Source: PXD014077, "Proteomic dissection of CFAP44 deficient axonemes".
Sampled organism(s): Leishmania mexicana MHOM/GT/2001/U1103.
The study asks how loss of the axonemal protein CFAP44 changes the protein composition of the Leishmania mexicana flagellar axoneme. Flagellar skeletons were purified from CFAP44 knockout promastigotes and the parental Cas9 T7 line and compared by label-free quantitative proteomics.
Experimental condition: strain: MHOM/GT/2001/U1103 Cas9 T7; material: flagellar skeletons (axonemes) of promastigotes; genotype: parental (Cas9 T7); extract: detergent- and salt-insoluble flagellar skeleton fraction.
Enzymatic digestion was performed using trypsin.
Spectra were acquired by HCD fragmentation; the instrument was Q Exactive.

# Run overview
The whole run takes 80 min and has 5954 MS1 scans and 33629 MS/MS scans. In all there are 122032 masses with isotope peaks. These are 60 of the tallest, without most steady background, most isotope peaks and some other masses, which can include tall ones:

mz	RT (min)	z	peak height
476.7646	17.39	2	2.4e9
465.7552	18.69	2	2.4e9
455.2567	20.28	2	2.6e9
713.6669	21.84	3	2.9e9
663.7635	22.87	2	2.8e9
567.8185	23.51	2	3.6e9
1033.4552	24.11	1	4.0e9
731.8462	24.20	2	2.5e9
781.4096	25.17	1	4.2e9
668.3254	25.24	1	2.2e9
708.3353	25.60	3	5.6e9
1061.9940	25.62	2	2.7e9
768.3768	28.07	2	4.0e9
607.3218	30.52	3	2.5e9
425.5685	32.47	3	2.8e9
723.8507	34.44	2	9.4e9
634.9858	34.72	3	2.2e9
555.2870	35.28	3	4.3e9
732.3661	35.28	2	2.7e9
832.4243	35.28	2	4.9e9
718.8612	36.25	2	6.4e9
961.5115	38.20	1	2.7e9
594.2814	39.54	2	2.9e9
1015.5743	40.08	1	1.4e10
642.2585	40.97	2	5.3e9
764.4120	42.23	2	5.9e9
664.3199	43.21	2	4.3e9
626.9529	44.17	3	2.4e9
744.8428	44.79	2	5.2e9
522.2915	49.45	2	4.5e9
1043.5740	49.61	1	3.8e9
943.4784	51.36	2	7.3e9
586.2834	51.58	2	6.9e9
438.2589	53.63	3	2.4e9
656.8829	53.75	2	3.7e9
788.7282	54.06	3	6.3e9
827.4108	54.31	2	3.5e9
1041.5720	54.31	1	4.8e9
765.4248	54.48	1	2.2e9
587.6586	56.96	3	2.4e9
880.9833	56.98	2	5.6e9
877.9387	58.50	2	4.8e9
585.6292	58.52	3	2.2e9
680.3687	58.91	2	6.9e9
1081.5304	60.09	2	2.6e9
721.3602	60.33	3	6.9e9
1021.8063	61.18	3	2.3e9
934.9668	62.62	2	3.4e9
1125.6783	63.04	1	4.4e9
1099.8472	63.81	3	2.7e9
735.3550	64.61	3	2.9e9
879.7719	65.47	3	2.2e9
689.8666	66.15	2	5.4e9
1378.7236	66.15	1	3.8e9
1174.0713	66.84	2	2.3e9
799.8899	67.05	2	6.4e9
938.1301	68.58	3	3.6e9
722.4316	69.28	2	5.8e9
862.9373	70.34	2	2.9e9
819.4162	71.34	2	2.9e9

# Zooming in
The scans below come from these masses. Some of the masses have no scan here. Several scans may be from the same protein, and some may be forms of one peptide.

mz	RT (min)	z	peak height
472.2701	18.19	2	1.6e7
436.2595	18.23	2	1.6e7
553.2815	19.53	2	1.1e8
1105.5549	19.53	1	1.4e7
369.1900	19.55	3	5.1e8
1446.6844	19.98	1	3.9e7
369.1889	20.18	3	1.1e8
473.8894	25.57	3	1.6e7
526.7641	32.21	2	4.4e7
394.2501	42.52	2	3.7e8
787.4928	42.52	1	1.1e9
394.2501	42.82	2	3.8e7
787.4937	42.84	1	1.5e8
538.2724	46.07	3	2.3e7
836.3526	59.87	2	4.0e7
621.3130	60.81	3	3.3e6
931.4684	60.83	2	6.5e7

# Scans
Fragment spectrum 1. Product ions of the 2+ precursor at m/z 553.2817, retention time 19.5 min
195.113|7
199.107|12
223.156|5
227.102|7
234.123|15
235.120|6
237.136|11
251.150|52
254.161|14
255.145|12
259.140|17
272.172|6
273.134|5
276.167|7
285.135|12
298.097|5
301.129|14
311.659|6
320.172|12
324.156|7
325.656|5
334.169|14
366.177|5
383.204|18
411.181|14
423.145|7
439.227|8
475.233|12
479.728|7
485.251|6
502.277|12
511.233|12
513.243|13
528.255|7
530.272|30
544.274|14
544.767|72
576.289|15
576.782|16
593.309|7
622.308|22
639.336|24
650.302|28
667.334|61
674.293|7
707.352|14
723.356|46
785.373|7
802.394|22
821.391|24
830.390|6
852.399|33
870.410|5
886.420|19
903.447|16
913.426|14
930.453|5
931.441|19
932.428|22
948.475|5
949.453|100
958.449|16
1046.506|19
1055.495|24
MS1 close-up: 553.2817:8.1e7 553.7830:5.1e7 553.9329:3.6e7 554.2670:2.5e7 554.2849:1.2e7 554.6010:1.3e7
What each peak is: 276.167 y2 | 439.227 y3 | 576.289 y4 | 723.356 y5 | 852.399 y6 | 949.453 y7 | 475.233 y7 2+ | 254.161 b2 | 383.204 b3 | 530.272 b4 | 667.334 b5 | 334.169 b5 2+ | 830.390 b6 | 931.441 b7 | 259.140 y2-NH3 | 932.428 y7-NH3 | 237.136 b2-NH3 | 366.177 b3-NH3 | 513.243 b4-NH3 | 650.302 b5-NH3 | 325.656 b5-NH3 2+ | 913.426 b7-H2O | 502.277 a4 | 639.336 a5 | 802.394 a6 | 903.447 a7 | 544.274 precursor-H2O 2+ | 544.767 precursor-NH3 2+ | 199.107 int(PE-CO) | 227.102 int(PE) | 273.134 int(HY-CO) | 285.135 int(FH) | 301.129 int(HY) | 511.233 int(PEFH) | 674.293 int(PEFHY)
Assignment: RPEFHYTR
Conf.: secure
Runners-up: n/a
Further peaks fit a co-eluting peptide: LHC[Carbamidomethyl]PPPHNNFSSPR, charge 3, m/z 553.93; its peaks: 251.150 b2 | 272.172 y2 | 411.181 b3 | 821.391 y7 | 958.449 y8 | 1055.495 y9

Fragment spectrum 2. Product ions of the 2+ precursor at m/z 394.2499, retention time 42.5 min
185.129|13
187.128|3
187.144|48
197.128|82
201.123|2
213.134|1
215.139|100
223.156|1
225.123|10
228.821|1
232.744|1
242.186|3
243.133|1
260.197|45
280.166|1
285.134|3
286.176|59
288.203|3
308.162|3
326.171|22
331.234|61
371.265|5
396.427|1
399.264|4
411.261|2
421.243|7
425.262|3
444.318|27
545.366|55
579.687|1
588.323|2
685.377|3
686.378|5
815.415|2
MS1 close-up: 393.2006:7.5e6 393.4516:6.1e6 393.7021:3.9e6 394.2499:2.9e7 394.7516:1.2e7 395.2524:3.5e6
What each peak is: 260.197 y2 | 331.234 y3 | 444.318 y4 | 545.366 y5 | 243.133 b2 | 242.186 y2-H2O | 225.123 b2-H2O | 326.171 b3-H2O | 215.139 a2 | 185.129 int(LA) | 286.176 int(TLA)
Assignment: EITLAIK
Conf.: secure
Runners-up: n/a

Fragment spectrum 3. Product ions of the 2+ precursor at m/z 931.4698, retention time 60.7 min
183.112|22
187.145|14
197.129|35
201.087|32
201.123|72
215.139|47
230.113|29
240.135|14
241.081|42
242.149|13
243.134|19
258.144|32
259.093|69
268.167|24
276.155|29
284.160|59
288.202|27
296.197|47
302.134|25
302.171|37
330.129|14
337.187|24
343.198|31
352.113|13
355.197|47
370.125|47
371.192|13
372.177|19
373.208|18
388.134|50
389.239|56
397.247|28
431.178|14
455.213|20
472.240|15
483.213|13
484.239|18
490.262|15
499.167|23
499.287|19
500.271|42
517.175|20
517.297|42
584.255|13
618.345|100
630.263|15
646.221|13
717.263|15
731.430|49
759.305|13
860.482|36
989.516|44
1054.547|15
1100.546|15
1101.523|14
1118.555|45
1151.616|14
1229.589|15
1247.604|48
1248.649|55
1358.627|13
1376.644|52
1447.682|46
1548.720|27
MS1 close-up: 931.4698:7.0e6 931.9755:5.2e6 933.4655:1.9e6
What each peak is: 276.155 y2 | 389.239 y3 | 517.297 y4 | 618.345 y5 | 731.430 y6 | 989.516 y8 | 1118.555 y9 | 1247.604 y10 | 1376.644 y11 | 1447.682 y12 | 1548.720 y13 | 201.123 b2 | 258.144 y2-H2O | 499.287 y4-H2O | 500.271 y4-NH3 | 1100.546 y9-H2O | 1101.523 y9-NH3 | 1229.589 y10-H2O | 1358.627 y11-H2O | 183.112 b2-H2O | 296.197 b3-H2O | 397.247 b4-H2O | 187.145 int(LT-CO) | 197.129 int(LT-H2O) | 201.087 int(AE) | 215.139 int(LT) | 230.113 int(TQ) | 241.081 int(EE-H2O) | 242.149 int(QL) | 243.134 int(EL) | 259.093 int(EE) | 284.160 int(SLT-H2O) | 302.134 int(TAE) | 302.171 int(SLT) | 330.129 int(AEE) | 343.198 int(LTQ) | 370.125 int(EEE-H2O) | 371.192 int(QLE) | 372.177 int(EEL) | 373.208 int(SLTA) | 388.134 int(EEE) | 431.178 int(TAEE) | 472.240 int(ELTQ) | 517.175 int(EEEE)
Assignment: LSLTAEEEEELTQLEK
Conf.: secure
Runners-up: n/a

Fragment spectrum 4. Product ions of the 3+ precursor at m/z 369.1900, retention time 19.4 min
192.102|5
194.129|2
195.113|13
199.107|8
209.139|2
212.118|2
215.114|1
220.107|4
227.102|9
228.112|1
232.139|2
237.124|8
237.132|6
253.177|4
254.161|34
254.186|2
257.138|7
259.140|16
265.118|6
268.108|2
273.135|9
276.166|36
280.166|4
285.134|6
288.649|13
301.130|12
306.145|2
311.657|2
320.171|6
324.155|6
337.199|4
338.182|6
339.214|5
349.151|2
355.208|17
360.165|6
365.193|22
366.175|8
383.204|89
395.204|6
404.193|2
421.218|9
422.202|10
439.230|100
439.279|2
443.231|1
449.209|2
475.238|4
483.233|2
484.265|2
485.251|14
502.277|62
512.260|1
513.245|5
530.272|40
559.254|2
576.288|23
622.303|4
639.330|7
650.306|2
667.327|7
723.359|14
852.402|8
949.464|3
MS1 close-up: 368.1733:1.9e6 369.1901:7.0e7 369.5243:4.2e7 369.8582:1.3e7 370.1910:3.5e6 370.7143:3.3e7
The same neutral mass as scan 1, at another charge and at about the same time. The peaks in common include that scan's b4, b5, y2, y3, y4, y5, y6 and y7.
What each peak is: 276.166 y2 | 439.230 y3 | 576.288 y4 | 288.649 y4 2+ | 723.359 y5 | 852.402 y6 | 949.464 y7 | 254.161 b2 | 383.204 b3 | 192.102 b3 2+ | 530.272 b4 | 667.327 b5 | 259.140 y2-NH3 | 421.218 y3-H2O | 422.202 y3-NH3 | 559.254 y4-NH3 | 237.132 b2-NH3 | 365.193 b3-H2O | 366.175 b3-NH3 | 512.260 b4-H2O | 513.245 b4-NH3 | 650.306 b5-NH3 | 355.208 a3 | 502.277 a4 | 199.107 int(PE-CO) | 227.102 int(PE) | 237.124 int(YT-CO) | 257.138 int(FH-CO) | 265.118 int(YT) | 273.135 int(HY-CO) | 285.134 int(FH) | 301.130 int(HY)
Assignment: RPEFHYTR
Conf.: secure
Runners-up: n/a

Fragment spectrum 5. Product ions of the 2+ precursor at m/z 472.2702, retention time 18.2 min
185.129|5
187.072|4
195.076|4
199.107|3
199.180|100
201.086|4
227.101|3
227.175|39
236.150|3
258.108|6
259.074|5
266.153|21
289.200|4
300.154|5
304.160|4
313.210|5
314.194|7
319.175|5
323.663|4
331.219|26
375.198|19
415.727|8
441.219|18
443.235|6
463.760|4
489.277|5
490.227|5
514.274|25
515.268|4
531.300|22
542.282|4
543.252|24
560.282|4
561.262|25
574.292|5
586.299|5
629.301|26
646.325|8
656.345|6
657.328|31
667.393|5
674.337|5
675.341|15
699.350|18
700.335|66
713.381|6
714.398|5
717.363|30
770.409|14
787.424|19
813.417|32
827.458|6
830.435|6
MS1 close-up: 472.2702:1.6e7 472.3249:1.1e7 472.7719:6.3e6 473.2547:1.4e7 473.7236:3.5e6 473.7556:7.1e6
What each peak is: 331.219 y2 | 531.300 y4 | 266.153 y4 2+ | 646.325 y5 | 323.663 y5 2+ | 717.363 y6 | 415.727 y7 2+ | 227.175 b2 | 313.210 y2-H2O | 314.194 y2-NH3 | 443.235 y3-NH3 | 514.274 y4-NH3 | 629.301 y5-NH3 | 699.350 y6-H2O | 700.335 y6-NH3 | 813.417 y7-NH3 | 199.180 a2 | 463.760 precursor-NH3 2+ | 185.129 int(LA) | 187.072 int(AD) | 201.086 int(AE) | 258.108 int(ADA) | 300.154 int(LAD)
Assignment: LLADAERR
Conf.: secure
Runners-up: n/a

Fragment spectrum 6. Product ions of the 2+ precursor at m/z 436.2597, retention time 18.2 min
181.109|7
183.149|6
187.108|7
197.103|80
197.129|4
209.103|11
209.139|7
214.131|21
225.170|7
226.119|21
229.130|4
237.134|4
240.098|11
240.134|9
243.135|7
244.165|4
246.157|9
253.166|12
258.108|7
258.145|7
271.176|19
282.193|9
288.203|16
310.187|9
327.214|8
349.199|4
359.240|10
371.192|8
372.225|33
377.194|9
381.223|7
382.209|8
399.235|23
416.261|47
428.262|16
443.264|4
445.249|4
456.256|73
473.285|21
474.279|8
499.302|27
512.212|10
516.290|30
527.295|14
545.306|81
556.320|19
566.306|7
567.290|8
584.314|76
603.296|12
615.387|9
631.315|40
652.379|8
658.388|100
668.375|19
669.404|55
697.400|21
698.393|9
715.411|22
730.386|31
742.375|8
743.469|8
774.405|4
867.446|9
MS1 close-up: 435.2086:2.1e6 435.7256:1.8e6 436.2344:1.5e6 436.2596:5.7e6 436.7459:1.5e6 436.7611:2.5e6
What each peak is: 288.203 y2 | 416.261 y3 | 545.306 y4 | 658.388 y5 | 214.131 b2 | 327.214 b3 | 456.256 b4 | 584.314 b5 | 697.400 b6 | 349.199 b6 2+ | 271.176 y2-NH3 | 399.235 y3-NH3 | 527.295 y4-H2O | 197.103 b2-NH3 | 310.187 b3-NH3 | 566.306 b5-H2O | 567.290 b5-NH3 | 428.262 a4 | 556.320 a5 | 669.404 a6 | 240.098 int(EQ-H2O) | 243.135 int(IE) | 258.108 int(EQ) | 371.192 int(IEQ)
Assignment: GRIEQLR
Conf.: secure
Runners-up: n/a

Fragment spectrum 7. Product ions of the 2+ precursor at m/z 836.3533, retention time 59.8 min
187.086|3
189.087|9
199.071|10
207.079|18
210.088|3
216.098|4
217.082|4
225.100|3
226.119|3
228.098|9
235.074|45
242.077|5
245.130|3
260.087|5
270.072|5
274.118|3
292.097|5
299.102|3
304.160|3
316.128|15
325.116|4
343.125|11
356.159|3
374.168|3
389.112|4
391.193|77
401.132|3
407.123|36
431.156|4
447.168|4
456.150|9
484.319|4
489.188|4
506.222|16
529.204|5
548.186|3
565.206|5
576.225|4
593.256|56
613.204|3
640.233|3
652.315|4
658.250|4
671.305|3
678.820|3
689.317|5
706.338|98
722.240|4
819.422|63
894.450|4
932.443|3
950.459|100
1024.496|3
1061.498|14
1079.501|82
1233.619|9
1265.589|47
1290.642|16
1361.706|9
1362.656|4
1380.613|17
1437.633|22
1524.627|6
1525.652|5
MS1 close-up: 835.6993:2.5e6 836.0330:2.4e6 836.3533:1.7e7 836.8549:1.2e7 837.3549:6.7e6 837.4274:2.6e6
What each peak is: 304.160 y2 | 391.193 y3 | 506.222 y4 | 593.256 y5 | 706.338 y6 | 819.422 y7 | 950.459 y8 | 1079.501 y9 | 1265.589 y10 | 1380.613 y11 | 1437.633 y12 | 235.074 b2 | 292.097 b3 | 407.123 b4 | 722.240 b6 | 374.168 y3-NH3 | 489.188 y4-NH3 | 576.225 y5-NH3 | 689.317 y6-NH3 | 932.443 y8-H2O | 1061.498 y9-H2O | 228.098 b3-CH4SO | 343.125 b4-CH4SO | 389.112 b4-H2O | 529.204 b5-CH4SO | 658.250 b6-CH4SO | 207.079 a2 | 189.087 int(SE-CO) | 199.071 int(SE-H2O) | 217.082 int(SE) | 242.077 int(SGD-H2O) | 245.130 int(MI) | 260.087 int(SGD) | 316.128 int(WE) | 431.156 int(DWE) | 447.168 int(WEM)
Assignment: M[Oxidation]SGDWEMILSDSER
Conf.: secure
Runners-up: n/a

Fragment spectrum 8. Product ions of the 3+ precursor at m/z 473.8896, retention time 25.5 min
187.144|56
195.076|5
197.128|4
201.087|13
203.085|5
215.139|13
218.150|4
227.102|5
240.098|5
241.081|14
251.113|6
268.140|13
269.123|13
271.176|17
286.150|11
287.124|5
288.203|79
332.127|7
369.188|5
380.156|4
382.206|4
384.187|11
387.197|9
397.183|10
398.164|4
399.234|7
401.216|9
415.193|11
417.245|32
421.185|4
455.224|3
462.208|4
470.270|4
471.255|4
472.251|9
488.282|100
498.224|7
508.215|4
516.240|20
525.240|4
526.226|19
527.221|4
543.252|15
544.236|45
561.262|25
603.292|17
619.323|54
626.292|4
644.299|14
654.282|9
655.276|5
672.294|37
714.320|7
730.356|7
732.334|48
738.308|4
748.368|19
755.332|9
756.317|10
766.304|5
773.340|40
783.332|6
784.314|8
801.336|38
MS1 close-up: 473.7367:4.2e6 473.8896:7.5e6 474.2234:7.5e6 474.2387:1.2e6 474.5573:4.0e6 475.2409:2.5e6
What each peak is: 288.203 y2 | 417.245 y3 | 488.282 y4 | 619.323 y5 | 748.368 y6 | 286.150 b2 | 415.193 b3 | 544.236 b4 | 672.294 b5 | 801.336 b6 | 271.176 y2-NH3 | 399.234 y3-H2O | 470.270 y4-H2O | 471.255 y4-NH3 | 730.356 y6-H2O | 268.140 b2-H2O | 269.123 b2-NH3 | 397.183 b3-H2O | 398.164 b3-NH3 | 526.226 b4-H2O | 654.282 b5-H2O | 783.332 b6-H2O | 784.314 b6-NH3 | 387.197 a3 | 516.240 a4 | 644.299 a5 | 773.340 a6 | 201.087 int(AE) | 203.085 int(MA) | 332.127 int(EMA) | 543.252 int(REEQ)
Assignment: EREEQEMAELR
Conf.: secure
Runners-up: n/a

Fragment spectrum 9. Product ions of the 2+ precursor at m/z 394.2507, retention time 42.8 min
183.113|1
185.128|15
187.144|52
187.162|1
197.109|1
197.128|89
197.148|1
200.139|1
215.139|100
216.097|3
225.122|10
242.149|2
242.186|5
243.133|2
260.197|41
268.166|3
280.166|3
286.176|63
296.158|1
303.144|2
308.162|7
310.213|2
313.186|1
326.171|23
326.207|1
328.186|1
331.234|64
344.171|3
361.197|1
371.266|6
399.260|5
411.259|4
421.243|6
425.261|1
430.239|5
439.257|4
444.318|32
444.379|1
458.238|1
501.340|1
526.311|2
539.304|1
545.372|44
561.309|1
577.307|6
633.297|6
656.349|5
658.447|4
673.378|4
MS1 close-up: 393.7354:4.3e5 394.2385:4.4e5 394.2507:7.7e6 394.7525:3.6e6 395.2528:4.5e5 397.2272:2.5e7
The same precursor as scan 2 and at about the same time. Recurring here: scan 2's b2, y2, y3 and y4.
What each peak is: 260.197 y2 | 331.234 y3 | 444.318 y4 | 658.447 y6 | 243.133 b2 | 242.186 y2-H2O | 225.122 b2-H2O | 326.171 b3-H2O | 439.257 b4-H2O | 215.139 a2 | 185.128 int(LA) | 268.166 int(TLA-H2O) | 286.176 int(TLA) | 399.260 int(ITLA)
Assignment: EITLAIK
Conf.: secure
Runners-up: n/a

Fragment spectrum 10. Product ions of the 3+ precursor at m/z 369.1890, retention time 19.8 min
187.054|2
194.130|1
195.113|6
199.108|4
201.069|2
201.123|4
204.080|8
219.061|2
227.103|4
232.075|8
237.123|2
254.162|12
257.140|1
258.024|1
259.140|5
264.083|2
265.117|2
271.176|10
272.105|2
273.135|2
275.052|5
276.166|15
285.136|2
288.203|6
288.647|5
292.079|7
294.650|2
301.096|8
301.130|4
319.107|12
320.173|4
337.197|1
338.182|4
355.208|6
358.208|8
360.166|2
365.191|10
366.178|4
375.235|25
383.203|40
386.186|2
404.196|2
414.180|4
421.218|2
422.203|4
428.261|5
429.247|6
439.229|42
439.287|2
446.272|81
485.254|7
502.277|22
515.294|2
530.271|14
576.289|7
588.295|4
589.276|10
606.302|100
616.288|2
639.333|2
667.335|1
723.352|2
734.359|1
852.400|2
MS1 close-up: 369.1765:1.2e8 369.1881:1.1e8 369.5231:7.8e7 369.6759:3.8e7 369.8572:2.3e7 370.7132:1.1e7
The same precursor as scan 4 and at about the same time. Recurring here: that scan's b4, b5, y2, y3, y4, y4 2+, y5 and y6.
What each peak is: 276.166 y2 | 439.229 y3 | 576.289 y4 | 288.647 y4 2+ | 723.352 y5 | 852.400 y6 | 254.162 b2 | 383.203 b3 | 530.271 b4 | 667.335 b5 | 259.140 y2-NH3 | 421.218 y3-H2O | 422.203 y3-NH3 | 365.191 b3-H2O | 366.178 b3-NH3 | 355.208 a3 | 502.277 a4 | 639.333 a5 | 414.180 int(EFH)
Assignment: RPEFHYTR
Conf.: secure
Runners-up: n/a

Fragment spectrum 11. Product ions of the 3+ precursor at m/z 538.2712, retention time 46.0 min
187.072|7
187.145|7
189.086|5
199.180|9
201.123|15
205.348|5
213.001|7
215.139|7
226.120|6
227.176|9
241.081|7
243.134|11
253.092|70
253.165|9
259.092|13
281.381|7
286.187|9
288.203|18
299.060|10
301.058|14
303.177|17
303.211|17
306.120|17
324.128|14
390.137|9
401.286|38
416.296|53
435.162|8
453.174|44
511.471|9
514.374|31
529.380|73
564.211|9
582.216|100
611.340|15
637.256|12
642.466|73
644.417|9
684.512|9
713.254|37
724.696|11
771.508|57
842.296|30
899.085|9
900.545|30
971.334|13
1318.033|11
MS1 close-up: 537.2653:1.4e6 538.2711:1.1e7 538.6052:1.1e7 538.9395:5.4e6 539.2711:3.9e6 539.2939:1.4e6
What each peak is: 303.211 y2 | 416.296 y3 | 529.380 y4 | 642.466 y5 | 771.508 y6 | 900.545 y7 | 253.092 b2 | 324.128 b3 | 453.174 b4 | 582.216 b5 | 713.254 b6 | 842.296 b7 | 971.334 b8 | 286.187 y2-NH3 | 306.120 b3-H2O | 435.162 b4-H2O | 564.211 b5-H2O | 187.072 int(DA) | 199.180 int(LL-CO) | 215.139 int(EL-CO) | 227.176 int(LL) | 241.081 int(EE-H2O) | 243.134 int(EL) | 259.092 int(EE)
Assignment: HDAEEMEELLIRK
Conf.: secure
Runners-up: n/a

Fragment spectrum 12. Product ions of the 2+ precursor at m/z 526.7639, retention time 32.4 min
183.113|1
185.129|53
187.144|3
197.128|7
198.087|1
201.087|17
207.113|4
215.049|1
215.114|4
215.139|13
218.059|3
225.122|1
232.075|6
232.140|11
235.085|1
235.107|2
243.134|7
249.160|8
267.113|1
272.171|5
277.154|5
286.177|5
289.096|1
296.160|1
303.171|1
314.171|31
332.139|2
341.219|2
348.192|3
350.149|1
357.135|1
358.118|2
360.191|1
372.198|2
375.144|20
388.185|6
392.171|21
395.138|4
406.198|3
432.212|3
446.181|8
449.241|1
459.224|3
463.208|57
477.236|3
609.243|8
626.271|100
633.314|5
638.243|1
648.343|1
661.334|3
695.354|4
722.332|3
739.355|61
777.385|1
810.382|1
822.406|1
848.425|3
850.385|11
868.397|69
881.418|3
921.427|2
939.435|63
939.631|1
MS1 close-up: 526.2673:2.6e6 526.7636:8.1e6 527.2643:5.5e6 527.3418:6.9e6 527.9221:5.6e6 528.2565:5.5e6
What each peak is: 232.140 y2 | 392.171 y3 | 463.208 y4 | 626.271 y5 | 739.355 y6 | 868.397 y7 | 939.435 y8 | 185.129 b2 | 314.171 b3 | 215.114 y2-NH3 | 375.144 y3-NH3 | 446.181 y4-NH3 | 609.243 y5-NH3 | 722.332 y6-NH3 | 850.385 y7-H2O | 921.427 y8-H2O | 296.160 b3-H2O | 286.177 a3 | 201.087 int(AE) | 207.113 int(YA-CO) | 215.139 int(EL-CO) | 218.059 int(C[Carbamidomethyl]G) | 225.122 int(EL-H2O) | 232.075 int(AC[Carbamidomethyl]) | 235.107 int(YA) | 243.134 int(EL) | 249.160 int(LY-CO) | 277.154 int(LY) | 289.096 int(AC[Carbamidomethyl]G) | 348.192 int(LYA) | 388.185 int(ELY-H2O) | 395.138 int(YAC[Carbamidomethyl]) | 406.198 int(ELY) | 477.236 int(AELY)
Assignment: IAELYAC[Carbamidomethyl]GR
Conf.: secure
Runners-up: n/a

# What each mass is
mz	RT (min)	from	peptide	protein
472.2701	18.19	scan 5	LLADAERR	Flagellar attachment zone protein 1 conserved domain-containing protein (E9AYH6)
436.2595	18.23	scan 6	GRIEQLR	Flagellar attachment zone protein 1 conserved domain-containing protein (E9AYH6)
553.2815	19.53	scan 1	RPEFHYTR	Flagellar attachment zone protein 1 conserved domain-containing protein (E9AYH6)
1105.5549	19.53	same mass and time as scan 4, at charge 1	RPEFHYTR	Flagellar attachment zone protein 1 conserved domain-containing protein (E9AYH6)
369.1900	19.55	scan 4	RPEFHYTR	Flagellar attachment zone protein 1 conserved domain-containing protein (E9AYH6)
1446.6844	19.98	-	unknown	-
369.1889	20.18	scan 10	RPEFHYTR	Flagellar attachment zone protein 1 conserved domain-containing protein (E9AYH6)
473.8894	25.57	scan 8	EREEQEMAELR	Flagellar attachment zone protein 1 conserved domain-containing protein (E9AYH6)
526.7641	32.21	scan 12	IAELYAC[Carbamidomethyl]GR	Flagellar attachment zone protein 1 conserved domain-containing protein (E9AYH6)
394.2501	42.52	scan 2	EITLAIK	Flagellar attachment zone protein 1 conserved domain-containing protein (E9AYH6)
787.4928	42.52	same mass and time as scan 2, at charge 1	EITLAIK	Flagellar attachment zone protein 1 conserved domain-containing protein (E9AYH6)
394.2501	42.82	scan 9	EITLAIK	Flagellar attachment zone protein 1 conserved domain-containing protein (E9AYH6)
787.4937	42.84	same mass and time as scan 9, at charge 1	EITLAIK	Flagellar attachment zone protein 1 conserved domain-containing protein (E9AYH6)
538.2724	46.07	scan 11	HDAEEMEELLIRK	Flagellar attachment zone protein 1 conserved domain-containing protein (E9AYH6)
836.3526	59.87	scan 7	M[Oxidation]SGDWEMILSDSER	Flagellar attachment zone protein 1 conserved domain-containing protein (E9AYH6)
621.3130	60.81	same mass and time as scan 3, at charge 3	LSLTAEEEEELTQLEK	Flagellar attachment zone protein 1 conserved domain-containing protein (E9AYH6)
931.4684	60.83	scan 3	LSLTAEEEEELTQLEK	Flagellar attachment zone protein 1 conserved domain-containing protein (E9AYH6)

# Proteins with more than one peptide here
- Scans 1, 2, 3, 4, 5, 6, 7, 8, 9, 10, 11 and 12: 9 peptides of Flagellar attachment zone protein 1 conserved domain-containing protein (LMXM_26_1960, E9AYH6). These scans cover residues 423-453, 456-479, 487-495, 499-513 and 518-531 of its 801 residues.